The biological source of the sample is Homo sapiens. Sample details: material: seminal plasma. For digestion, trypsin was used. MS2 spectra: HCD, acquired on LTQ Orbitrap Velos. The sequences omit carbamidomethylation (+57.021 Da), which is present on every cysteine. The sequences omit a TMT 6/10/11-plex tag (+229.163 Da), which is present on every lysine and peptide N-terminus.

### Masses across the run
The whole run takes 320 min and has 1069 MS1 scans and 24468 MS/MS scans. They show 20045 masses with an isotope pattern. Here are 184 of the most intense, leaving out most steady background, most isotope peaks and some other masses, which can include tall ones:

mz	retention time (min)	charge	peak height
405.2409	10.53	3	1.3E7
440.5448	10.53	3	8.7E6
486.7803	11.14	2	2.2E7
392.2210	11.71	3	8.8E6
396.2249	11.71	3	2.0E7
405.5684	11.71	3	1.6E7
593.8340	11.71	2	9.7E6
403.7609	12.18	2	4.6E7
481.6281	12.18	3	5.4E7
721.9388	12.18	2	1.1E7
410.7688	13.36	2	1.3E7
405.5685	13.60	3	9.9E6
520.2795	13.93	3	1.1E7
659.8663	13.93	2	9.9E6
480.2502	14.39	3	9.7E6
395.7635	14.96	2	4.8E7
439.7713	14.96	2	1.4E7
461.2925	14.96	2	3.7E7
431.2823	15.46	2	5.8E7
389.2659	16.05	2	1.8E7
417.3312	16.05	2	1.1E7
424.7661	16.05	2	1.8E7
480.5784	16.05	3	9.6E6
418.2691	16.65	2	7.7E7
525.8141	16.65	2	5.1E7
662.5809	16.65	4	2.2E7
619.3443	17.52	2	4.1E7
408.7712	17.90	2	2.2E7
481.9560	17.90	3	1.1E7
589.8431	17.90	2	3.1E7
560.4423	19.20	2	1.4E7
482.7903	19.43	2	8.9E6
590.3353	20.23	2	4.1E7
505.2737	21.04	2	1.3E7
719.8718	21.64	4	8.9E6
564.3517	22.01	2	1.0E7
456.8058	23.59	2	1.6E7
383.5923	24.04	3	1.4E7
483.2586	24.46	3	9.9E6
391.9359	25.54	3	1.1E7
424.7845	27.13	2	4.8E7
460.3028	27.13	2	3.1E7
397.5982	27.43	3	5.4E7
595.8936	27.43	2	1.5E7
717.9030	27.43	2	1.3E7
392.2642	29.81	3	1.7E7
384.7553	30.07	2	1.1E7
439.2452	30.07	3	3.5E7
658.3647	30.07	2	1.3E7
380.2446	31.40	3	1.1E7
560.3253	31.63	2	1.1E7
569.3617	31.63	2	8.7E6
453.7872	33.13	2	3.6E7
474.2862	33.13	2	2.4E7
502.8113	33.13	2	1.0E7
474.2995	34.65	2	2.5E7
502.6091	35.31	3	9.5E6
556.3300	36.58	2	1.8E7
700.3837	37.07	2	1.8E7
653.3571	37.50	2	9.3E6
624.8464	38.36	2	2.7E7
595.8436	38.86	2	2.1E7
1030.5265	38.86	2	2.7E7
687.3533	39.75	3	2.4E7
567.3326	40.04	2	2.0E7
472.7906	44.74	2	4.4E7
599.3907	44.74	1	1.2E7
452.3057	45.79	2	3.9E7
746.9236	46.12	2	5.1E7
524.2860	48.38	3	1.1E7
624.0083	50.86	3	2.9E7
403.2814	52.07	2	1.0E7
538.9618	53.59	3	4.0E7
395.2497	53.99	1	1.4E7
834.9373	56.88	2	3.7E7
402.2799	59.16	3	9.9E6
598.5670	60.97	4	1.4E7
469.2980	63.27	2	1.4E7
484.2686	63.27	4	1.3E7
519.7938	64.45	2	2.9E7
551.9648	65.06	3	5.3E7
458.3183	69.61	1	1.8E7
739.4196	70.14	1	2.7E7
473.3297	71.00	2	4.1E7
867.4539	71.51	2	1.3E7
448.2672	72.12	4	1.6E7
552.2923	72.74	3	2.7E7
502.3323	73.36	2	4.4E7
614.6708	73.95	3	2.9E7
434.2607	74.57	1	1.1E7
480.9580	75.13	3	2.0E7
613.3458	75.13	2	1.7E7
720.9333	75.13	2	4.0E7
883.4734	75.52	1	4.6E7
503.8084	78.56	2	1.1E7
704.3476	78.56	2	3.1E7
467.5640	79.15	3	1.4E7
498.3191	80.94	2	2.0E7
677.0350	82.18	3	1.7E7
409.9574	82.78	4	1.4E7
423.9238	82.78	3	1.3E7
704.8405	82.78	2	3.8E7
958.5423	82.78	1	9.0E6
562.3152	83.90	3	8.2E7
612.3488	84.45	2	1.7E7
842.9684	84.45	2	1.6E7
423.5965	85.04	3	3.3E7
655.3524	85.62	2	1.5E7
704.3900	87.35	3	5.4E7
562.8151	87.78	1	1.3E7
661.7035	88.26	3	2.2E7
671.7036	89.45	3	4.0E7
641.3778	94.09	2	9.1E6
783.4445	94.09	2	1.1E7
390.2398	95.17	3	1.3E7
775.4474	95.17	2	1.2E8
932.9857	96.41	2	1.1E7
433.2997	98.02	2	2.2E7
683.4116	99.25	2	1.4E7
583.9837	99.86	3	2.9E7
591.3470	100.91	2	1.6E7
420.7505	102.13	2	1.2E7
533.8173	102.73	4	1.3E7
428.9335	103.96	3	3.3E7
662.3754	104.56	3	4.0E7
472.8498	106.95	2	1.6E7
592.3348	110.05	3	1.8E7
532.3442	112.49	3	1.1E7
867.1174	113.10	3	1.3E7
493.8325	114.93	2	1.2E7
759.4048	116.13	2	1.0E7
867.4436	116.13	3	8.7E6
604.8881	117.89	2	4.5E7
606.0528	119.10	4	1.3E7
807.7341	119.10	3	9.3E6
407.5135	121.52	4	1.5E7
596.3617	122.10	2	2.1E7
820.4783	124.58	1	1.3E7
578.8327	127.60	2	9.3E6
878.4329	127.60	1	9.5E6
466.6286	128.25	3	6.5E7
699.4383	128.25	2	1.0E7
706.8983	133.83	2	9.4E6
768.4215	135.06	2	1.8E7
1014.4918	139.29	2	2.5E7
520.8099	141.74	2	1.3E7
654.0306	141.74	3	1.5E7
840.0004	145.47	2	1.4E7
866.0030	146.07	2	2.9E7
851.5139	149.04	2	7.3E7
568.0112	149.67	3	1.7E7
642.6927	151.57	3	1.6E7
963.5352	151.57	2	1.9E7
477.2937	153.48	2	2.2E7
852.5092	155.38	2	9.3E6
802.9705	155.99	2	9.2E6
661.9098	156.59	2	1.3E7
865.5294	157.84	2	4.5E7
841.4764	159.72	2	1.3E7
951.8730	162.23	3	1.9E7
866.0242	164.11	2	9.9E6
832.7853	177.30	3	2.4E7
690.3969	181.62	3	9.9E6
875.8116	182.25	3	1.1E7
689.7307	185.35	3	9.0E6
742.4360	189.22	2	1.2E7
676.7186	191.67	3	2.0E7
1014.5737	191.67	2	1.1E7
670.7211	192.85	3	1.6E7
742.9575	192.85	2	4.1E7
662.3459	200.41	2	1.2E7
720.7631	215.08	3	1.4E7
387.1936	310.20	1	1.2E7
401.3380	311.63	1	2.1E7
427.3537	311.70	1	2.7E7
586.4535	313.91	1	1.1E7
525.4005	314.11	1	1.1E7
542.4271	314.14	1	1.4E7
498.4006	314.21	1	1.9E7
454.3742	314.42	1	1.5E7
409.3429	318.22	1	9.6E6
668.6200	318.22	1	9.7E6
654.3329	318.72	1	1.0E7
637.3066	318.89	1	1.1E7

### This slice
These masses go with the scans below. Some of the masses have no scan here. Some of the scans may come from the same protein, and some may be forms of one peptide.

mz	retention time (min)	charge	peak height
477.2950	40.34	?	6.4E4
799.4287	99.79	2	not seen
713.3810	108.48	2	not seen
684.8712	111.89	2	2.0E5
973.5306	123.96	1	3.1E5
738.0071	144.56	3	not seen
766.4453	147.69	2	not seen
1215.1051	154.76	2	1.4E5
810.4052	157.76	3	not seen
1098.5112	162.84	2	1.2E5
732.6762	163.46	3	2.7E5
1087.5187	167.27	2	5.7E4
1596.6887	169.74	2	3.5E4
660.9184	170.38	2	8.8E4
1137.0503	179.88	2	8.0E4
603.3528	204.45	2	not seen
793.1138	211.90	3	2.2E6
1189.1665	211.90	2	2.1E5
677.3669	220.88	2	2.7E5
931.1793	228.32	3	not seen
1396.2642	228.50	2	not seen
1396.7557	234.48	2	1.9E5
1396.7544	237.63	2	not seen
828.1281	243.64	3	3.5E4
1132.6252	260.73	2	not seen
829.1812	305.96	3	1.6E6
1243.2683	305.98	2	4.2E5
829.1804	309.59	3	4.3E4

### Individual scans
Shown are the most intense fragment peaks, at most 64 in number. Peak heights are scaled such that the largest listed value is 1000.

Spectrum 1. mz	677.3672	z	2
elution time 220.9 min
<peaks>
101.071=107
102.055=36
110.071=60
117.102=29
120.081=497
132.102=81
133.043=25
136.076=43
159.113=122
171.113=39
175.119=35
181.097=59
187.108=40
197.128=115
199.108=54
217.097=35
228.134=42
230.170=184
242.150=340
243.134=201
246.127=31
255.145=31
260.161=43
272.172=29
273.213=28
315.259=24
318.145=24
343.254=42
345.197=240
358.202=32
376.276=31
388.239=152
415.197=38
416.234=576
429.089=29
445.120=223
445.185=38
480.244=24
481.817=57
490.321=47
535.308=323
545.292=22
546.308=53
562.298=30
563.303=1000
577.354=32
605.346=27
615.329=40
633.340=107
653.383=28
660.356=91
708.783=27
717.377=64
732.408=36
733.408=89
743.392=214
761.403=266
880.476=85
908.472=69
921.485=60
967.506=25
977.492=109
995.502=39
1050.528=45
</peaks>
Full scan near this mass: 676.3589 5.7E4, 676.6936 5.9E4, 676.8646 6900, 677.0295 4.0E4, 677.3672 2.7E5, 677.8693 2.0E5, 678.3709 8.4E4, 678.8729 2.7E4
Suggested sequence: DAFPTFSVQL
Confidence in the match: near certain
Alternatives: none in contention
From: Mucin-6 (MUC6, Q6W4X9)
Fragment ions: y1 = 132.10, y2 = 260.16, b1 = 345.20, b2 = 416.23, b3 = 563.30, b4 = 660.36, b5 = 761.40, b6 = 908.47, b7 = 995.50, y2-H2O = 242.15, y2-NH3 = 243.13, b3-H2O = 545.29, b5-H2O = 743.39, b7-H2O = 977.49, a2 = 388.24, a3 = 535.31, a5 = 733.41, a6 = 880.48, a7 = 967.51, internal SV-CO = 159.11, internal PT-CO = 171.11, internal PT-H2O = 181.10, internal SV = 187.11, internal PT = 199.11, internal VQ = 228.13, immonium Q = 101.07, immonium F = 120.08, tag ion = 230.17

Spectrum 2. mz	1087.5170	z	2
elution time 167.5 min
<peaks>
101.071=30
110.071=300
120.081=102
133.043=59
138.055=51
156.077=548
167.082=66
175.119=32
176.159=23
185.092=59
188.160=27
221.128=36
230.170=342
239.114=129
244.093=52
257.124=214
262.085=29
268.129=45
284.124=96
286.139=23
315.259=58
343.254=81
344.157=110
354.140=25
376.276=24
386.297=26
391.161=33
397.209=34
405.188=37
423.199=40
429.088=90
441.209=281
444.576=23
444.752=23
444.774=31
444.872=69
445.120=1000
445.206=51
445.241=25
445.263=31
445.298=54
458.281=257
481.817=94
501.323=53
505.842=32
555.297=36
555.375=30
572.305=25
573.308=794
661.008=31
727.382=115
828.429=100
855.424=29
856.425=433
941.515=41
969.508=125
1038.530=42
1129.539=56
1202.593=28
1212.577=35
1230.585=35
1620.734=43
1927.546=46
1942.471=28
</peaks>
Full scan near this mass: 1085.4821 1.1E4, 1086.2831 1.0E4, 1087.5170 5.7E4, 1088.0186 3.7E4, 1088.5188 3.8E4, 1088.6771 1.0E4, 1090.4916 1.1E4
Suggested sequence: LDDPGEICTFQDIPSTH
Confidence in the match: near certain
Alternatives: none in contention
From: Mucin-6 (MUC6, Q6W4X9)
Fragment ions: y1 = 156.08, y2 = 257.12, y3 = 344.16, y4 = 441.21, b1 = 343.25, b2 = 458.28, b3 = 573.31, b5 = 727.38, b6 = 856.43, b7 = 969.51, b8 = 1129.54, b9 = 1230.59, b12 = 1620.73, y2-H2O = 239.11, y4-H2O = 423.20, b3-H2O = 555.30, b9-H2O = 1212.58, a1 = 315.26, a6 = 828.43, a7 = 941.52, a9 = 1202.59, internal PS-H2O = 167.08, internal PS = 185.09, internal QD = 244.09, internal CT = 262.09, internal PST-H2O = 268.13, internal PGE = 284.12, internal PST = 286.14, internal FQD = 391.16, internal PGEI = 397.21, immonium Q = 101.07, immonium H = 110.07, immonium F = 120.08, immonium C(cam) = 133.04, tag ion = 230.17

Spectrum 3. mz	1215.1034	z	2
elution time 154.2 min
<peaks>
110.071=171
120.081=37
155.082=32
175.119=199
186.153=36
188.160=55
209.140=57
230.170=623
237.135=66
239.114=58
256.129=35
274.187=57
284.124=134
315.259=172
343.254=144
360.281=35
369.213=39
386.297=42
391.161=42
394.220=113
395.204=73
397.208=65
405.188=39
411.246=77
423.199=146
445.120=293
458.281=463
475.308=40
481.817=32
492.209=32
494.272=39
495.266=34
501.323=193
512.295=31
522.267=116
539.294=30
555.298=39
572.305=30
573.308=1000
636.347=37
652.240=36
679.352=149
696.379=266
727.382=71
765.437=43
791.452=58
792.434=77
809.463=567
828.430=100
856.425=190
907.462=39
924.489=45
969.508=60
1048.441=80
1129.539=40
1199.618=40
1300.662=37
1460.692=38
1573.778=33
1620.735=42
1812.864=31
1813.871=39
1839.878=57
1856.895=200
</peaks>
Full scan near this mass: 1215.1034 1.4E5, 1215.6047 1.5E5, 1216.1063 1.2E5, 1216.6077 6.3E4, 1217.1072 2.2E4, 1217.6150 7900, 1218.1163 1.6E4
Relative to scan 2, the neutral mass is about 255.17 Da heavier. The peaks in common include scan 2's b1, b2, b3, b5, b6, b7, b8 and b12. Moved by the same mass: scan 2's y1 to 411.25 (y3 here), y2 to 512.30 (y4 here), y4 to 696.38 (y6 here).
Suggested sequence: LDDPGEICTFQDIPSTHVR
Confidence in the match: near certain
Alternatives: none in contention
From: Mucin-6 (MUC6, Q6W4X9)
Fragment ions: y1 = 175.12, y2 = 274.19, y3 = 411.25, y4 = 512.30, y6 = 696.38, y7 = 809.46, y8 = 924.49, y10 = 1199.62, y11 = 1300.66, y12 = 1460.69, y13 = 1573.78, y16 = 1856.90, b1 = 343.25, b2 = 458.28, b3 = 573.31, b5 = 727.38, b6 = 856.43, b7 = 969.51, b8 = 1129.54, b12 = 1620.74, y3-NH3 = 394.22, y4-NH3 = 495.27, y6-NH3 = 679.35, y7-H2O = 791.45, y7-NH3 = 792.43, y8-NH3 = 907.46, y16-NH3 = 1839.88, b3-H2O = 555.30, b14-H2O = 1812.86, a1 = 315.26, a6 = 828.43, internal PG = 155.08, internal HV-CO = 209.14, internal HV = 237.14, internal TH = 239.11, internal PGE = 284.12, internal FQD = 391.16, internal PGEI = 397.21, internal PSTH = 423.20, internal TFQD = 492.21, internal PSTHV = 522.27, immonium H = 110.07, immonium F = 120.08, tag ion = 230.17, b14-H2O isotope = 1813.87

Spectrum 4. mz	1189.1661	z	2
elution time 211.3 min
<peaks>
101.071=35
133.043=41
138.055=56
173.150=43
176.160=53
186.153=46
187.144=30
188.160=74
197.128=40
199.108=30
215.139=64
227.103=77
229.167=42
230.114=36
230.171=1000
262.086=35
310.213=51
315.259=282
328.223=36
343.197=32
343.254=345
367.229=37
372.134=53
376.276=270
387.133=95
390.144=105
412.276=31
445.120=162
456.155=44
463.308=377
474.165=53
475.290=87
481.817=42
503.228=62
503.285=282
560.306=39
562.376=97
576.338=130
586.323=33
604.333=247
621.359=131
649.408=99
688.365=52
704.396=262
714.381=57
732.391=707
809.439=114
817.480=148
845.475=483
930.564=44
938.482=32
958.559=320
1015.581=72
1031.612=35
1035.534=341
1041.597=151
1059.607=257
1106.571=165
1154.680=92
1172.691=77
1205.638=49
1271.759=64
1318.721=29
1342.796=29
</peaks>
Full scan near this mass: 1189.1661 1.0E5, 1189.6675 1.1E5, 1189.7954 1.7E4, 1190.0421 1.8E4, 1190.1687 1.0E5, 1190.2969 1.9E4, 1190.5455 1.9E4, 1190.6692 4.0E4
Suggested sequence: ICTQLLTLVAPECSVSK
Confidence in the match: near certain
Alternatives: none in contention
From: Mucin-6 (MUC6, Q6W4X9)
Fragment ions: y1 = 376.28, y2 = 463.31, y3 = 562.38, y4 = 649.41, y5 = 809.44, y6 = 938.48, y7 = 1035.53, y8 = 1106.57, y9 = 1205.64, y10 = 1318.72, b1 = 343.25, b2 = 503.29, b3 = 604.33, b4 = 732.39, b5 = 845.48, b6 = 958.56, b7 = 1059.61, b8 = 1172.69, b9 = 1271.76, b10 = 1342.80, b3-H2O = 586.32, b4-H2O = 714.38, b7-H2O = 1041.60, b8-H2O = 1154.68, a1 = 315.26, a2 = 475.29, a3 = 576.34, a4 = 704.40, a5 = 817.48, a6 = 930.56, a7 = 1031.61, internal LT-CO = 187.14, internal LT-H2O = 197.13, internal PE-CO = 199.11, internal LT = 215.14, internal PE = 227.10, internal TQ = 230.11, internal CT = 262.09, internal LLT-H2O = 310.21, internal LLT = 328.22, internal TQL = 343.20, internal CTQ-H2O = 372.13, internal PEC = 387.13, internal CTQ = 390.14, internal PECS = 474.17, internal CTQL = 503.23, immonium Q = 101.07, immonium C(cam) = 133.04, tag ion = 230.17

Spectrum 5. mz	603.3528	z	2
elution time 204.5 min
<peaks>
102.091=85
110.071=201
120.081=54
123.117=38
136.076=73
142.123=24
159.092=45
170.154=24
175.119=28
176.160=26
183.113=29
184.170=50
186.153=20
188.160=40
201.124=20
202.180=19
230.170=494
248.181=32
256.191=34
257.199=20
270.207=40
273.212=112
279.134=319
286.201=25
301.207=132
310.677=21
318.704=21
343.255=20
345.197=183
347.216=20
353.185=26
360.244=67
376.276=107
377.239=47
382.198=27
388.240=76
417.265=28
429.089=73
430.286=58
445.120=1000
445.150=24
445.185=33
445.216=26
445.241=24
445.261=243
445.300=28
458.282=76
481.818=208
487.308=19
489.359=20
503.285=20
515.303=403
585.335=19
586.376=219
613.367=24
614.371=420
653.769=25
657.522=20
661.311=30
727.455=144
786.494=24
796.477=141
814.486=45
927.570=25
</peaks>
Suggested sequence: DIGVISLPY
Confidence in the match: near certain
Alternatives: none in contention
From: Mucin-6 (MUC6, Q6W4X9)
Fragment ions: y2 = 279.13, b1 = 345.20, b2 = 458.28, b3 = 515.30, b4 = 614.37, b5 = 727.46, b6 = 814.49, b7 = 927.57, b6-H2O = 796.48, a2 = 430.29, a3 = 487.31, a4 = 586.38, a6 = 786.49, immonium Y = 136.08, tag ion = 230.17

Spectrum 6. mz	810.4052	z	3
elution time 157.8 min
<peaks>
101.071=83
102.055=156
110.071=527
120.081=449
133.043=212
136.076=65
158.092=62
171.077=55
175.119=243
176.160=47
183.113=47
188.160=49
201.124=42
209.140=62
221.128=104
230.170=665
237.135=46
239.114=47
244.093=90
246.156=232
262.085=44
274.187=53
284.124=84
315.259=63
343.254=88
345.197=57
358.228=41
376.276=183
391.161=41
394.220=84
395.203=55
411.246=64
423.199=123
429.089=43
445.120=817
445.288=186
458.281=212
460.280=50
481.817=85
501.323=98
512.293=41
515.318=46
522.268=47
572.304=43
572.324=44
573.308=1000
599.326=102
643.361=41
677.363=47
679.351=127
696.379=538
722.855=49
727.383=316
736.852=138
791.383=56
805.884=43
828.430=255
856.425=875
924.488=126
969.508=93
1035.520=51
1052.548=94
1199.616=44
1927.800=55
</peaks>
Same neutral mass as scan 3, in a different charge state, but 4 min later. The peaks in common include that scan's b7, y1, y2, y3, y4, y6, y8 and y10.
Suggested sequence: LDDPGEICTFQDIPSTHVR
Confidence in the match: near certain
Alternatives: none in contention
From: Mucin-6 (MUC6, Q6W4X9)
Fragment ions: y1 = 175.12, y2 = 274.19, y3 = 411.25, y4 = 512.29, y5 = 599.33, y6 = 696.38, y8 = 924.49, y9 = 1052.55, y10 = 1199.62, b1 = 343.25, b2 = 458.28, b3 = 573.31, b5 = 727.38, b6 = 856.43, b7 = 969.51, y1-NH3 = 158.09, y3-NH3 = 394.22, y6-NH3 = 679.35, y9-NH3 = 1035.52, a1 = 315.26, a6 = 828.43, internal HV-CO = 209.14, internal HV = 237.14, internal TH = 239.11, internal QD = 244.09, internal CT = 262.09, internal PGE = 284.12, internal FQD = 391.16, internal PSTH = 423.20, internal PSTHV = 522.27, immonium Q = 101.07, immonium E = 102.06, immonium H = 110.07, immonium F = 120.08, immonium C(cam) = 133.04, tag ion = 230.17

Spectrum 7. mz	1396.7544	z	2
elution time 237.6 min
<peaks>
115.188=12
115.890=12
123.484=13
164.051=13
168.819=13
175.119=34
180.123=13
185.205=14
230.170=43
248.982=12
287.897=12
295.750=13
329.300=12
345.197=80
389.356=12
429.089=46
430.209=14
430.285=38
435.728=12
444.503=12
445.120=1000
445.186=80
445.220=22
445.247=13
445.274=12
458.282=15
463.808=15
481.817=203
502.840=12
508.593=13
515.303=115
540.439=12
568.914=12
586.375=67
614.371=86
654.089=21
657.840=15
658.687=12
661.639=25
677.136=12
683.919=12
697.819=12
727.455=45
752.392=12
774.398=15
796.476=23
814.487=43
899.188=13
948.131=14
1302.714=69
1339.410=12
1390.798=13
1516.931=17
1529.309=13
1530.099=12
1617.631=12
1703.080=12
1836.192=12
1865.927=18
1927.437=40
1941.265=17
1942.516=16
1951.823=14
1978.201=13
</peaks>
Against scan 5, the neutral mass is about 1586.80 Da heavier. Recurring here: scan 5's b1, b2, b3, b4, b5 and b6. Shifted by that mass: scan 5's y2 to 1865.93 (y17 here).
Suggested sequence: DIGVISLPYTSN(+0.98)GLQITPFGQSVR
Confidence in the match: very likely
Alternatives: none in contention
From: Mucin-6 (MUC6, Q6W4X9)
Fragment ions: y1 = 175.12, y12 = 1302.71, y17 = 1865.93, b1 = 345.20, b2 = 458.28, b3 = 515.30, b4 = 614.37, b5 = 727.46, b6 = 814.49, b6-H2O = 796.48, a2 = 430.29, a4 = 586.38, internal PFGQ = 430.21, tag ion = 230.17

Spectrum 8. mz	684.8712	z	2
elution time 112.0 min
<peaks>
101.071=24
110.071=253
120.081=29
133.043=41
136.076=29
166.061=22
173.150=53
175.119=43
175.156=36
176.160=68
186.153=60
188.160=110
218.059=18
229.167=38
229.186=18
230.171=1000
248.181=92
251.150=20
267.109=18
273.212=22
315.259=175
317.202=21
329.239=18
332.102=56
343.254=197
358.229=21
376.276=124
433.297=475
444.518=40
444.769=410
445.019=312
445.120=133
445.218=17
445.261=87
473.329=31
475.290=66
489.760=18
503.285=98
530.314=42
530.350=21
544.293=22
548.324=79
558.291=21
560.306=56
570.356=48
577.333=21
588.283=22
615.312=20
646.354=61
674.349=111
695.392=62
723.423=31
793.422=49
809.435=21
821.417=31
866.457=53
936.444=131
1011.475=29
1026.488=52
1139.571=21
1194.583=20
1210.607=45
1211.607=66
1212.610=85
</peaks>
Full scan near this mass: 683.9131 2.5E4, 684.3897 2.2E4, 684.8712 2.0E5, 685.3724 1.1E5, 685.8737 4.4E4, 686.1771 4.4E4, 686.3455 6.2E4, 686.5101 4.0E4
Suggested sequence: LCGNFDGK
Confidence in the match: near certain
Alternatives: none in contention
From: Mucin-6 (MUC6, Q6W4X9)
Fragment ions: y1 = 376.28, y2 = 433.30, y3 = 548.32, y4 = 695.39, y5 = 809.44, y6 = 866.46, y7 = 1026.49, b1 = 343.25, b2 = 503.29, b3 = 560.31, b4 = 674.35, b5 = 821.42, b6 = 936.44, y3-H2O = 530.31, a1 = 315.26, a2 = 475.29, a4 = 646.35, a5 = 793.42, internal CGN = 332.10, immonium F = 120.08, immonium C(cam) = 133.04, tag ion = 230.17

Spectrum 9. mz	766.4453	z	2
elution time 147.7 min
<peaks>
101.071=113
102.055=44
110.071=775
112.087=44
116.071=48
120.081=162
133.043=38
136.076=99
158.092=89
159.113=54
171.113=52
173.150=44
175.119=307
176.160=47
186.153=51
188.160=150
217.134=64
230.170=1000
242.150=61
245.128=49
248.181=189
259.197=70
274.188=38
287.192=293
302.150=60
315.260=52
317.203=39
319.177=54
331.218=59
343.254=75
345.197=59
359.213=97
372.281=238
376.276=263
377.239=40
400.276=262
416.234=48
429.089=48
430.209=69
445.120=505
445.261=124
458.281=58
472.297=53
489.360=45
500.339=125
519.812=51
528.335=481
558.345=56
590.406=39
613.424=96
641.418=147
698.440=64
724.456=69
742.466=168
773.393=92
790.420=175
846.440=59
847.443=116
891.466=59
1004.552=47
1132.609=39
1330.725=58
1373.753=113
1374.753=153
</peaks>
Suggested sequence: GLQITPFGQSVR
Confidence in the match: near certain
Alternatives: none in contention
From: Mucin-6 (MUC6, Q6W4X9)
Fragment ions: y1 = 175.12, y2 = 274.19, y7 = 790.42, y8 = 891.47, y9 = 1004.55, y10 = 1132.61, b1 = 287.19, b2 = 400.28, b3 = 528.34, b4 = 641.42, b5 = 742.47, y1-NH3 = 158.09, y7-NH3 = 773.39, b5-H2O = 724.46, a1 = 259.20, a2 = 372.28, a3 = 500.34, a4 = 613.42, internal PFG = 302.15, internal PFGQ = 430.21, immonium Q = 101.07, immonium R-NH3 = 112.09, immonium F = 120.08, tag ion = 230.17

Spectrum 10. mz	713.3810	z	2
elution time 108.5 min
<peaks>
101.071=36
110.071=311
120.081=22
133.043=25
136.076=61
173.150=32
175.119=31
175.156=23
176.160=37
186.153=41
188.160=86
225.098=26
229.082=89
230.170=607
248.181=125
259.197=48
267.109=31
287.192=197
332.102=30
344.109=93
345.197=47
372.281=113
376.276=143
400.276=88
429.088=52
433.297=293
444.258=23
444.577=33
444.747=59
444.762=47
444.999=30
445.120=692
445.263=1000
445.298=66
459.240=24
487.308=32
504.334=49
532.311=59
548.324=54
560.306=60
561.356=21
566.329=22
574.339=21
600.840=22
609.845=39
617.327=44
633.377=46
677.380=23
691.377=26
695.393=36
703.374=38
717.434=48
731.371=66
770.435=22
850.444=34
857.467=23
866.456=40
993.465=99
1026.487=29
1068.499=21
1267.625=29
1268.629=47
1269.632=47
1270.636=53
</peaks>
Compared with scan 8, the neutral mass is about 57.02 Da heavier. Recurring here: that scan's y1, y2, y3, y4, y6 and y7. Moved by the same mass: scan 8's b1 to 400.28 (b2 here), b2 to 560.31 (b3 here), b3 to 617.33 (b4 here), b4 to 731.37 (b5 here), b6 to 993.47 (b7 here).
Suggested sequence: GLCGNFDGK
Confidence in the match: near certain
Alternatives: none in contention
From: Mucin-6 (MUC6, Q6W4X9)
Fragment ions: y1 = 376.28, y2 = 433.30, y3 = 548.32, y4 = 695.39, y6 = 866.46, y7 = 1026.49, b1 = 287.19, b2 = 400.28, b3 = 560.31, b4 = 617.33, b5 = 731.37, b7 = 993.47, y4-H2O = 677.38, a1 = 259.20, a2 = 372.28, a3 = 532.31, a5 = 703.37, internal CGN = 332.10, immonium F = 120.08, immonium C(cam) = 133.04, tag ion = 230.17

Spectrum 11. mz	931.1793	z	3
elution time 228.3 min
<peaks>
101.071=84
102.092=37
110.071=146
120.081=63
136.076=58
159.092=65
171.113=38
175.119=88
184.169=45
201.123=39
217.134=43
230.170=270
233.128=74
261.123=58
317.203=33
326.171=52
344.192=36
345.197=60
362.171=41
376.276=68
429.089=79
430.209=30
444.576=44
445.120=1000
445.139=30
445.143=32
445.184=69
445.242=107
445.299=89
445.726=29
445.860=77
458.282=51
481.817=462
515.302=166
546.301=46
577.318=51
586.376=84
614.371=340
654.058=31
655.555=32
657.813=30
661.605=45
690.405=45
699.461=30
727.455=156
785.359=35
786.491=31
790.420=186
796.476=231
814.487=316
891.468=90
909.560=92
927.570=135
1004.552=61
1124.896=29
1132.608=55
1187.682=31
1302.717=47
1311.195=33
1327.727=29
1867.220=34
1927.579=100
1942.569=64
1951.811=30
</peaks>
Relative to scan 7, this peptide measures about 0.98 Da lighter. The peaks in common include scan 7's b1, b2, b3, b4, b5, b6, y1 and y12.
Suggested sequence: DIGVISLPYTSNGLQITPFGQSVR
Confidence in the match: near certain
Alternatives: none in contention
From: Mucin-6 (MUC6, Q6W4X9)
Fragment ions: y1 = 175.12, y5 = 546.30, y7 = 790.42, y8 = 891.47, y9 = 1004.55, y10 = 1132.61, y12 = 1302.72, b1 = 345.20, b2 = 458.28, b3 = 515.30, b4 = 614.37, b5 = 727.46, b6 = 814.49, b7 = 927.57, b9 = 1187.68, y3-NH3 = 344.19, b6-H2O = 796.48, b7-H2O = 909.56, a1 = 317.20, a4 = 586.38, a5 = 699.46, a6 = 786.49, internal PYT = 362.17, internal PFGQ = 430.21, immonium Q = 101.07, immonium F = 120.08, immonium Y = 136.08, tag ion = 230.17

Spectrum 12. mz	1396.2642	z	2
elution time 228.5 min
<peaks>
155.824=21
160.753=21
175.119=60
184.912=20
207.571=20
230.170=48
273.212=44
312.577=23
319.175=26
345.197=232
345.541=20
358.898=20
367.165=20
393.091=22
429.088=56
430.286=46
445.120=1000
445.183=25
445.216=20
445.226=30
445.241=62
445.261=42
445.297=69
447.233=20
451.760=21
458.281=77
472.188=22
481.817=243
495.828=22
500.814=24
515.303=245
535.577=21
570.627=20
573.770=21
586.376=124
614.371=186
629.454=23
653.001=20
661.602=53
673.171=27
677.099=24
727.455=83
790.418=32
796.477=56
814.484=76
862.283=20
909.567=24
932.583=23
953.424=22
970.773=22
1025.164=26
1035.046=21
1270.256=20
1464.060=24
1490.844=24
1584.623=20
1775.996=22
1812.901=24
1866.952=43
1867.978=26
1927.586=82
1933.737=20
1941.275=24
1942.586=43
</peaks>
Same neutral mass as scan 11, at another charge and at about the same time. The peaks in common include that scan's b1, b2, b3, b4, b5, b6, y1 and y7.
Suggested sequence: DIGVISLPYTSNGLQITPFGQSVR
Confidence in the match: very likely
Alternatives: none in contention
From: Mucin-6 (MUC6, Q6W4X9)
Fragment ions: y1 = 175.12, y7 = 790.42, b1 = 345.20, b2 = 458.28, b3 = 515.30, b4 = 614.37, b5 = 727.46, b6 = 814.48, b6-H2O = 796.48, b7-H2O = 909.57, a2 = 430.29, a4 = 586.38, tag ion = 230.17

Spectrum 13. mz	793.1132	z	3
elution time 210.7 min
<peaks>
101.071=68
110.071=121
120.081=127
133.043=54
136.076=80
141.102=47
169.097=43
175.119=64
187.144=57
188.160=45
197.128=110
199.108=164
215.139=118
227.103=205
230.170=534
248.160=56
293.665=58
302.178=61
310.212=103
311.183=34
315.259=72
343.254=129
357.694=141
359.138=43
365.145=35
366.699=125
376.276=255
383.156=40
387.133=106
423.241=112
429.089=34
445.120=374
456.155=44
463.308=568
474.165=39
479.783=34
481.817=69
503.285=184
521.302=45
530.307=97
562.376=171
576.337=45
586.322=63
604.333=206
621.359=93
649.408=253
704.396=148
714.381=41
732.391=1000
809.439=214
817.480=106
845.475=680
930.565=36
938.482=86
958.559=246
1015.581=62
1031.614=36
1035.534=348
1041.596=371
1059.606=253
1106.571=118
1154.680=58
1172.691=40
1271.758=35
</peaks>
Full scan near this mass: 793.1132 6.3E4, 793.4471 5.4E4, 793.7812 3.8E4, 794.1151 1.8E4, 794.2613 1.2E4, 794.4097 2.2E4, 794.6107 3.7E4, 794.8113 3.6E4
Same neutral mass as scan 4, at another charge. The peaks in common include that scan's y1, y2, y3, y4, y5, y6, y7 and y8.
Suggested sequence: ICTQLLTLVAPECSVSK
Confidence in the match: near certain
Alternatives: none in contention
From: Mucin-6 (MUC6, Q6W4X9)
Fragment ions: y1 = 376.28, y2 = 463.31, y3 = 562.38, y4 = 649.41, y5 = 809.44, y6 = 938.48, y7 = 1035.53, y8 = 1106.57, b1 = 343.25, b2 = 503.29, b3 = 604.33, b4 = 732.39, b5 = 845.48, b6 = 958.56, b7 = 1059.61, b8 = 1172.69, b9 = 1271.76, b3-H2O = 586.32, b4-H2O = 714.38, b7-H2O = 1041.60, b8-H2O = 1154.68, a1 = 315.26, a3 = 576.34, a4 = 704.40, a5 = 817.48, a6 = 930.57, a7 = 1031.61, internal AP-CO = 141.10, internal AP = 169.10, internal LT-CO = 187.14, internal LT-H2O = 197.13, internal PE-CO = 199.11, internal LT = 215.14, internal PE = 227.10, internal PEC = 387.13, internal PECS = 474.17, immonium Q = 101.07, immonium C(cam) = 133.04, tag ion = 230.17

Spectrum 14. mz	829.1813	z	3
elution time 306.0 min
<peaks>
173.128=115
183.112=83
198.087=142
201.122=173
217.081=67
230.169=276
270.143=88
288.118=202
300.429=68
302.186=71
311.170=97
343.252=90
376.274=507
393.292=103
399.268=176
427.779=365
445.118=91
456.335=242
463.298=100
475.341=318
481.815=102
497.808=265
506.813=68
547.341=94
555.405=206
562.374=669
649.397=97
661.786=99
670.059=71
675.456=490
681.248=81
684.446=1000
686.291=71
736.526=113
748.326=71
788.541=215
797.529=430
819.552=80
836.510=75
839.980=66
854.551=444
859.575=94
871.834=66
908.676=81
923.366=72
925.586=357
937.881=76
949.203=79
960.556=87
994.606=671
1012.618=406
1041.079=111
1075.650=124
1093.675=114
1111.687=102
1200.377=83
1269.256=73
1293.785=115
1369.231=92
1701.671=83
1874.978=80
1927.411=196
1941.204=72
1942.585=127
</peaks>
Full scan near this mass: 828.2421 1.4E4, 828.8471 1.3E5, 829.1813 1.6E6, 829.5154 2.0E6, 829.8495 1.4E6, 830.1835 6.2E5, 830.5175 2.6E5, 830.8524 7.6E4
Suggested sequence: IIVELGASVVTVSEAIISVK
Confidence in the match: near certain
Alternatives: none in contention
From: Mucin-6 (MUC6, Q6W4X9)
Fragment ions: y1 = 376.27, y2 = 475.34, y3 = 562.37, y4 = 675.46, y5 = 788.54, y6 = 859.58, y8 = 1075.65, b1 = 343.25, b2 = 456.34, b3 = 555.41, b4 = 684.45, b5 = 797.53, b6 = 854.55, b7 = 925.59, b8 = 1012.62, b9 = 1111.69, b8-H2O = 994.61, b9-H2O = 1093.68, b11-H2O = 1293.79, internal VT-CO = 173.13, internal VT-H2O = 183.11, internal VT = 201.12, internal SE = 217.08, internal SEA = 288.12, tag ion = 230.17

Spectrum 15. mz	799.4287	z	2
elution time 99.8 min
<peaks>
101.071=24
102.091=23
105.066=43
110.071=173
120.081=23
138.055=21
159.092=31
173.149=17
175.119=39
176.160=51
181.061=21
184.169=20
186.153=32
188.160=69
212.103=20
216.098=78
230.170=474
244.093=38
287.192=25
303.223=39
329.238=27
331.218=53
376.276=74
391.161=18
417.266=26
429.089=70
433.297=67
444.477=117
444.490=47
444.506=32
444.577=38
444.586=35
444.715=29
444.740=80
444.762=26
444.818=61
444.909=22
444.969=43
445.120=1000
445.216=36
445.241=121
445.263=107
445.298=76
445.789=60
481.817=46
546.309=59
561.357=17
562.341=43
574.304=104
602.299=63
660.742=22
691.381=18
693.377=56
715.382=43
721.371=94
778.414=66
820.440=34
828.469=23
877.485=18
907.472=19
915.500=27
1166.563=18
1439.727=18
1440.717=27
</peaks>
Suggested sequence: TNEFVSEEGK
Confidence in the match: near certain
Alternatives: none in contention
From: Mucin-6 (MUC6, Q6W4X9)
Fragment ions: y1 = 376.28, y2 = 433.30, y3 = 562.34, y4 = 691.38, y5 = 778.41, y6 = 877.49, b1 = 331.22, b2 = 445.26, b3 = 574.30, b4 = 721.37, b5 = 820.44, b6 = 907.47, a1 = 303.22, a2 = 417.27, a3 = 546.31, a4 = 693.38, immonium F = 120.08, tag ion = 230.17

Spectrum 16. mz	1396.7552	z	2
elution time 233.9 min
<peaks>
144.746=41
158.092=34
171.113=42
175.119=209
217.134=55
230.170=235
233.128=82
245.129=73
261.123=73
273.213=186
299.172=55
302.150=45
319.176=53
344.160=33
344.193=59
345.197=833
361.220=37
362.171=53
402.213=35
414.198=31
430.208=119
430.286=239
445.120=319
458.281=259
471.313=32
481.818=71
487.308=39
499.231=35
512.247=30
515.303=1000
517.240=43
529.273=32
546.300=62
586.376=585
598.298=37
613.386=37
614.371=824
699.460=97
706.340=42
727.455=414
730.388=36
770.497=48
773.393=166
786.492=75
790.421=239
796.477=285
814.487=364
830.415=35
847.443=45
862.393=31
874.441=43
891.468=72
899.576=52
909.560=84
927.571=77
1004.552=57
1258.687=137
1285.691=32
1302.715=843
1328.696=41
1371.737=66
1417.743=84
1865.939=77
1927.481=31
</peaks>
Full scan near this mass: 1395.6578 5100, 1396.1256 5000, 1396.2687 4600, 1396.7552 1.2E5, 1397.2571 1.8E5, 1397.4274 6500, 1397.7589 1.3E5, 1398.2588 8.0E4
Same precursor as scan 7, but 4 min earlier. Shared peaks include scan 7's b2, b3, b4, b5, b6, y1, y12 and y17.
Suggested sequence: DIGVISLPYTSN(+0.98)GLQITPFGQSVR
Confidence in the match: near certain
Alternatives: none in contention
From: Mucin-6 (MUC6, Q6W4X9)
Fragment ions: y1 = 175.12, y3 = 361.22, y5 = 546.30, y7 = 790.42, y8 = 891.47, y9 = 1004.55, y12 = 1302.72, y13 = 1417.74, y17 = 1865.94, b1 = 345.20, b2 = 458.28, b3 = 515.30, b4 = 614.37, b5 = 727.46, b6 = 814.49, b7 = 927.57, y1-NH3 = 158.09, y3-NH3 = 344.19, y5-NH3 = 529.27, y7-NH3 = 773.39, y8-NH3 = 874.44, y12-NH3 = 1285.69, b6-H2O = 796.48, b7-H2O = 909.56, a2 = 430.29, a3 = 487.31, a4 = 586.38, a5 = 699.46, a6 = 786.49, a7 = 899.58, internal IG = 171.11, internal PF-CO = 217.13, internal PY-CO = 233.13, internal PF = 245.13, internal PY = 261.12, internal GLQ = 299.17, internal PFG = 302.15, internal PYT-H2O = 344.16, internal PYT = 362.17, internal N(+0.98)GLQ = 414.20, internal PFGQ = 430.21, internal PFGQS = 517.24, tag ion = 230.17

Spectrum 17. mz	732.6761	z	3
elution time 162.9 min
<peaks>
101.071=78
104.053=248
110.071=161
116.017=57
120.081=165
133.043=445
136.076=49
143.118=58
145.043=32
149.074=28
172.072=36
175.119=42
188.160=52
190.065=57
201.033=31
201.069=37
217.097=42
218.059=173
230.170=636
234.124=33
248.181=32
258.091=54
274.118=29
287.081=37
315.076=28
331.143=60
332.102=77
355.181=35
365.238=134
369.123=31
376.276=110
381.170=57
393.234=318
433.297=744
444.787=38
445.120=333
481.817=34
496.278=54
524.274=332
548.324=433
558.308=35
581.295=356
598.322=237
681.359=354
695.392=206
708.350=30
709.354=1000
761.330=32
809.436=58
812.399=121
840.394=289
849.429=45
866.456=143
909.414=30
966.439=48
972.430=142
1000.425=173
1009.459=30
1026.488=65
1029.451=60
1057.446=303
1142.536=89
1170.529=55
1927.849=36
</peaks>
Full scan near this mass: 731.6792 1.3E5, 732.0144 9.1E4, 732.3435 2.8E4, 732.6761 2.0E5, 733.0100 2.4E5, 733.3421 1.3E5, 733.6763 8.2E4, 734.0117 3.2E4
Against scan 10, this peptide measures about 770.26 Da heavier. The peaks in common include scan 10's y1, y2, y3, y4, y6 and y7. Moved by the same mass: scan 10's b1 to 1057.45 (b7 here), b2 to 1170.53 (b8 here).
Suggested sequence: YMGQMCGLCGNFDGK
Confidence in the match: near certain
Alternatives: none in contention
From: Mucin-6 (MUC6, Q6W4X9)
Fragment ions: y1 = 376.28, y2 = 433.30, y3 = 548.32, y4 = 695.39, y5 = 809.44, y6 = 866.46, y7 = 1026.49, b1 = 393.23, b2 = 524.27, b3 = 581.30, b4 = 709.35, b5 = 840.39, b6 = 1000.43, b7 = 1057.45, b8 = 1170.53, y6-NH3 = 849.43, y7-NH3 = 1009.46, a1 = 365.24, a2 = 496.28, a4 = 681.36, a5 = 812.40, a6 = 972.43, a7 = 1029.45, a8 = 1142.54, internal GN = 172.07, internal CG-CO = 190.07, internal CG = 218.06, internal CGL = 331.14, internal CGN = 332.10, immonium Q = 101.07, immonium M = 104.05, immonium F = 120.08, immonium C(cam) = 133.04, immonium Y = 136.08, tag ion = 230.17

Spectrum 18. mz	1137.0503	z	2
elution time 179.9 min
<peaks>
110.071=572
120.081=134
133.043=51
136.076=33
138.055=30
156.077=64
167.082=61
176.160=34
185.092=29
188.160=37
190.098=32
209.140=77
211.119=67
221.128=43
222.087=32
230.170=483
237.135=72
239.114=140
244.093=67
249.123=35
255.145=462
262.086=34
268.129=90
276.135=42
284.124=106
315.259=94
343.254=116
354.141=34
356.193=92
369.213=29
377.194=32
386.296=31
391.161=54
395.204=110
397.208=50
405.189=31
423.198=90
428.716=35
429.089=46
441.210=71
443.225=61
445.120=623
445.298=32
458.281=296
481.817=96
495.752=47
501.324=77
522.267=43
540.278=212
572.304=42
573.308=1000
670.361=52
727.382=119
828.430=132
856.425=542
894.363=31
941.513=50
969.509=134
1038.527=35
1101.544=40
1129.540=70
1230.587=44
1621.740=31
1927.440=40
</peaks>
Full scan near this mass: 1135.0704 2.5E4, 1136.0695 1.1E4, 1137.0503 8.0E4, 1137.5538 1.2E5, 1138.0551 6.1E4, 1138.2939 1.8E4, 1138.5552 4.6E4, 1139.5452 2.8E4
Compared with scan 2, this peptide measures about 99.07 Da heavier. Recurring here: that scan's b1, b2, b3, b5, b6, b7, b8 and b9. Shifted by that mass: that scan's y1 to 255.15 (y2 here), y2 to 356.19 (y3 here), y3 to 443.23 (y4 here), y4 to 540.28 (y5 here).
Suggested sequence: LDDPGEICTFQDIPSTHV
Confidence in the match: near certain
Alternatives: none in contention
From: Mucin-6 (MUC6, Q6W4X9)
Fragment ions: y2 = 255.15, y3 = 356.19, y4 = 443.23, y5 = 540.28, y9++ = 522.27, b1 = 343.25, b2 = 458.28, b3 = 573.31, b4 = 670.36, b5 = 727.38, b6 = 856.43, b7 = 969.51, b8 = 1129.54, b9 = 1230.59, y2-H2O = 237.14, a1 = 315.26, a6 = 828.43, a7 = 941.51, a8 = 1101.54, internal PS-H2O = 167.08, internal PS = 185.09, internal TH-CO = 211.12, internal TF-CO = 221.13, internal TH = 239.11, internal QD = 244.09, internal TF = 249.12, internal CT = 262.09, internal FQ = 276.14, internal PGE = 284.12, internal FQD = 391.16, internal PGEI = 397.21, internal PSTH = 423.20, immonium H = 110.07, immonium F = 120.08, immonium C(cam) = 133.04, tag ion = 230.17

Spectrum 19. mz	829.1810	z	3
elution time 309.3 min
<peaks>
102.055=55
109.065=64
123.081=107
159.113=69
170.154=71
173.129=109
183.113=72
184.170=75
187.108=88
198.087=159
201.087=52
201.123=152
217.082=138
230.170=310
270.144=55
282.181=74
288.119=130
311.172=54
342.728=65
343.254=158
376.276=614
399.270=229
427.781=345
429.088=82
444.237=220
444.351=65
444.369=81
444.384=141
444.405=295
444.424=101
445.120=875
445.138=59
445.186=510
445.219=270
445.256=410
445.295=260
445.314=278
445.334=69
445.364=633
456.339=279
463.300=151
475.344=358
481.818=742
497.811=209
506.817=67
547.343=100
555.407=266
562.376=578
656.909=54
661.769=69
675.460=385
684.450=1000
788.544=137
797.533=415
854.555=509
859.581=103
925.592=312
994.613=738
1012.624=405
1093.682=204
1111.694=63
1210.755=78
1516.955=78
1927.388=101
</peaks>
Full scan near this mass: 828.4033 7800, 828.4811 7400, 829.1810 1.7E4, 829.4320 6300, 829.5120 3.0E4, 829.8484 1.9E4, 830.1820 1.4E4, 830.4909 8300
The same precursor as scan 14, but 3 min later. Recurring here: that scan's b8, b9, y1, y2, y3, y4, y5 and y6.
Suggested sequence: IIVELGASVVTVSEAIISVK
Confidence in the match: near certain
Alternatives: none in contention
From: Mucin-6 (MUC6, Q6W4X9)
Fragment ions: y1 = 376.28, y2 = 475.34, y3 = 562.38, y4 = 675.46, y5 = 788.54, y6 = 859.58, b1 = 343.25, b2 = 456.34, b3 = 555.41, b4 = 684.45, b5 = 797.53, b6 = 854.56, b7 = 925.59, b8 = 1012.62, b9 = 1111.69, b10 = 1210.76, b8-H2O = 994.61, b9-H2O = 1093.68, internal SV-CO = 159.11, internal VT-CO = 173.13, internal VT-H2O = 183.11, internal SV = 187.11, internal EA = 201.09, internal VT = 201.12, internal SE = 217.08, internal SEA = 288.12, immonium E = 102.06, tag ion = 230.17

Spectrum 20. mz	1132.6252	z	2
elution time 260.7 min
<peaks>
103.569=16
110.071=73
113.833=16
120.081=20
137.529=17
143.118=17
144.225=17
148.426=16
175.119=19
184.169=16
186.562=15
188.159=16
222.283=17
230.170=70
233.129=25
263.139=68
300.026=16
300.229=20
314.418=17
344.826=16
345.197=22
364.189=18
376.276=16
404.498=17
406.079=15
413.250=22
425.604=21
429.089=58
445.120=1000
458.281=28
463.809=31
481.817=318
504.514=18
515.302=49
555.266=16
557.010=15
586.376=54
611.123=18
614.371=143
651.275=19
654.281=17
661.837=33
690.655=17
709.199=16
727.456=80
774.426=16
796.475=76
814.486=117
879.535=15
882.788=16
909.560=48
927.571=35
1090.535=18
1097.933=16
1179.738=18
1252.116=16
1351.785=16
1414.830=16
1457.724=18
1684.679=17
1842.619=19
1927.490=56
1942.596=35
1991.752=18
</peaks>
Against scan 12, the neutral mass is about 527.28 Da lighter. Recurring here: scan 12's b1, b2, b3, b4, b5 and b6. Moved by the same mass: that scan's y7 to 263.14 (y2 here).
Suggested sequence: DIGVISLPYTSNGLQITPF
Confidence in the match: near certain
Alternatives: none in contention
From: Mucin-6 (MUC6, Q6W4X9)
Fragment ions: y2 = 263.14, y3 = 364.19, b1 = 345.20, b2 = 458.28, b3 = 515.30, b4 = 614.37, b5 = 727.46, b6 = 814.49, b7 = 927.57, b6-H2O = 796.48, b7-H2O = 909.56, a4 = 586.38, immonium F = 120.08, tag ion = 230.17

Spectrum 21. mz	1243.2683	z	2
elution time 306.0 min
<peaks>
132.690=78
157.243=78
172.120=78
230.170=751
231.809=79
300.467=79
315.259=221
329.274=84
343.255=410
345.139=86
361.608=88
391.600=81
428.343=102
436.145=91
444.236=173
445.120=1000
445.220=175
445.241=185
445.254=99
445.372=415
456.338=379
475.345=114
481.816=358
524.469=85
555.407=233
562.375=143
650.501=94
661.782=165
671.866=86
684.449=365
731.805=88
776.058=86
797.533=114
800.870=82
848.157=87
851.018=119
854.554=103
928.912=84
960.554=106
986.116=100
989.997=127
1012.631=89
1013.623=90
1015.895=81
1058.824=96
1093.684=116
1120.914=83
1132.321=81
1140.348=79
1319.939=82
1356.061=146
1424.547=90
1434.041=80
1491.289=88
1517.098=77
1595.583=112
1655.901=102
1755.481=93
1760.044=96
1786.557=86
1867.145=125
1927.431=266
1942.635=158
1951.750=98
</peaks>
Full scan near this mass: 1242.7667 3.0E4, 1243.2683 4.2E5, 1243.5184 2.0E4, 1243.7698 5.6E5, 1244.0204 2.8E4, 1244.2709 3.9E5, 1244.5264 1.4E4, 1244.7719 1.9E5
The same neutral mass as scan 14, at another charge and at about the same time. Recurring here: scan 14's b2, b3, b4, b5, b6, b8, y2 and y3.
Suggested sequence: IIVELGASVVTVSEAIISVK
Confidence in the match: very likely
Alternatives: none in contention
From: Mucin-6 (MUC6, Q6W4X9)
Fragment ions: y2 = 475.35, y3 = 562.38, b1 = 343.26, b2 = 456.34, b3 = 555.41, b4 = 684.45, b5 = 797.53, b6 = 854.55, b8 = 1012.63, b9-H2O = 1093.68, a1 = 315.26, a2 = 428.34, tag ion = 230.17

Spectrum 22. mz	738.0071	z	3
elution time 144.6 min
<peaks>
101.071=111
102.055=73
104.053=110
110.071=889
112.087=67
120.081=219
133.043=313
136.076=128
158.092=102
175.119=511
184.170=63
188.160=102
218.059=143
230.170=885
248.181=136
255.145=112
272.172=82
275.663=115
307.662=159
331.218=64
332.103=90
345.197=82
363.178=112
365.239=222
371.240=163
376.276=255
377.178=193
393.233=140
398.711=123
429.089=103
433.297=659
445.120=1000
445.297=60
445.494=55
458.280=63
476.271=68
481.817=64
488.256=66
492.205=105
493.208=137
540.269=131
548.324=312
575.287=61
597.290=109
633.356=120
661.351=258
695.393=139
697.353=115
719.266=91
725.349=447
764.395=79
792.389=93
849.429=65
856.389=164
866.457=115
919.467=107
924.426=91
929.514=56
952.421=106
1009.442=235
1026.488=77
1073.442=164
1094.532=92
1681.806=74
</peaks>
Against scan 17, the neutral mass is about 15.99 Da heavier. The peaks in common include scan 17's b1, y1, y2, y3, y4, y6 and y7. Shifted by that mass: that scan's b2 to 540.27, b3 to 597.29, b4 to 725.35, b5 to 856.39, b7 to 1073.44.
Suggested sequence: YM(+15.99)GQMCGLCGNFDGK
Confidence in the match: near certain
Alternatives: none in contention
From: Mucin-6 (MUC6, Q6W4X9)
Fragment ions: y1 = 376.28, y2 = 433.30, y3 = 548.32, y4 = 695.39, y6 = 866.46, y7 = 1026.49, b1 = 393.23, b2 = 540.27, b3 = 597.29, b4 = 725.35, b5 = 856.39, b7 = 1073.44, y6-NH3 = 849.43, b2-CH4SO = 476.27, b4-CH4SO = 661.35, b5-CH4SO = 792.39, b6-CH4SO = 952.42, b7-CH4SO = 1009.44, a1 = 365.24, a4 = 697.35, internal CGN = 332.10, immonium Q = 101.07, immonium M = 104.05, immonium F = 120.08, immonium C(cam) = 133.04, immonium Y = 136.08, tag ion = 230.17

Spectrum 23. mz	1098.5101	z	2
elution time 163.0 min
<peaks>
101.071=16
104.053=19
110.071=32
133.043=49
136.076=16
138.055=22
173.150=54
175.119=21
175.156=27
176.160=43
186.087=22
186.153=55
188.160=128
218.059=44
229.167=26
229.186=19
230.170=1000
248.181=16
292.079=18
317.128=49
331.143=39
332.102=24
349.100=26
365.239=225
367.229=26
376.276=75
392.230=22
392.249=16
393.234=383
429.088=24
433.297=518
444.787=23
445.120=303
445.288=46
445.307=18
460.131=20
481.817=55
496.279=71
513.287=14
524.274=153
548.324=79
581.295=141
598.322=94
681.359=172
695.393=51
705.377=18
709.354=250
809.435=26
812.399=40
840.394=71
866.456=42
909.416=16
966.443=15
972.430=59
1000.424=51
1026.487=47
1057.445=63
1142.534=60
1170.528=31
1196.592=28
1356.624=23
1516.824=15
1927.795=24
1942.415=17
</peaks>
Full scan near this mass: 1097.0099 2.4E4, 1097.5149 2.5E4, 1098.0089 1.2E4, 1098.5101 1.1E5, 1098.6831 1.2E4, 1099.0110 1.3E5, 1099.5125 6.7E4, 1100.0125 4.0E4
Same neutral mass as scan 17, at another charge and at about the same time. The peaks in common include scan 17's b8, y1, y2, y3, y4, y5, y6 and y7.
Suggested sequence: YMGQMCGLCGNFDGK
Confidence in the match: near certain
Alternatives: none in contention
From: Mucin-6 (MUC6, Q6W4X9)
Fragment ions: y1 = 376.28, y2 = 433.30, y3 = 548.32, y4 = 695.39, y5 = 809.44, y6 = 866.46, y7 = 1026.49, y9 = 1196.59, y10 = 1356.62, b1 = 393.23, b2 = 524.27, b3 = 581.30, b4 = 709.35, b5 = 840.39, b6 = 1000.42, b7 = 1057.45, b8 = 1170.53, a1 = 365.24, a2 = 496.28, a4 = 681.36, a5 = 812.40, a6 = 972.43, a8 = 1142.53, internal GQ = 186.09, internal CG = 218.06, internal MC = 292.08, internal MGQ = 317.13, internal CGL = 331.14, internal CGN = 332.10, internal MCG = 349.10, immonium Q = 101.07, immonium M = 104.05, immonium C(cam) = 133.04, immonium Y = 136.08, tag ion = 230.17

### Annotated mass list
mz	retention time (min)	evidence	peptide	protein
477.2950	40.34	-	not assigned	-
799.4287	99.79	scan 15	TNEFVSEEGK	MUC6
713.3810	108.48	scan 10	GLCGNFDGK	MUC6
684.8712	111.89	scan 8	LCGNFDGK	MUC6
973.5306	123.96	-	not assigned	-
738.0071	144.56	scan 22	YM(+15.99)GQMCGLCGNFDGK	MUC6
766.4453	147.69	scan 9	GLQITPFGQSVR	MUC6
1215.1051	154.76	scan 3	LDDPGEICTFQDIPSTHVR	MUC6
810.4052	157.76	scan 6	LDDPGEICTFQDIPSTHVR	MUC6
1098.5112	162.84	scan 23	YMGQMCGLCGNFDGK	MUC6
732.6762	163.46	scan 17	YMGQMCGLCGNFDGK	MUC6
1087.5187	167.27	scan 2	LDDPGEICTFQDIPSTH	MUC6
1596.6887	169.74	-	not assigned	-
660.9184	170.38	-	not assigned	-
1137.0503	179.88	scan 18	LDDPGEICTFQDIPSTHV	MUC6
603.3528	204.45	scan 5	DIGVISLPY	MUC6
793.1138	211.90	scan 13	ICTQLLTLVAPECSVSK	MUC6
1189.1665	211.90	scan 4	ICTQLLTLVAPECSVSK	MUC6
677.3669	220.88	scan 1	DAFPTFSVQL	MUC6
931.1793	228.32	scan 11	DIGVISLPYTSNGLQITPFGQSVR	MUC6
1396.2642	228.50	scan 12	DIGVISLPYTSNGLQITPFGQSVR	MUC6
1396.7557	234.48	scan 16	DIGVISLPYTSN(+0.98)GLQITPFGQSVR	MUC6
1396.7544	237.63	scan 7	DIGVISLPYTSN(+0.98)GLQITPFGQSVR	MUC6
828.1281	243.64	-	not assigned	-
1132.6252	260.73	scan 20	DIGVISLPYTSNGLQITPF	MUC6
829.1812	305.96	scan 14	IIVELGASVVTVSEAIISVK	MUC6
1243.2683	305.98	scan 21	IIVELGASVVTVSEAIISVK	MUC6
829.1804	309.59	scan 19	IIVELGASVVTVSEAIISVK	MUC6

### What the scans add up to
- Scans 1, 2, 3, 4, 5, 6, 7, 8, 9, 10, 11, 12, 13, 14, 15, 16, 17, 18, 19, 20, 21, 22 and 23: 14 peptides of Mucin-6 (MUC6, Q6W4X9). These scans cover residues 77-86, 97-140, 168-182, 184-193, 206-224 and 231-247 of its 2439 residues.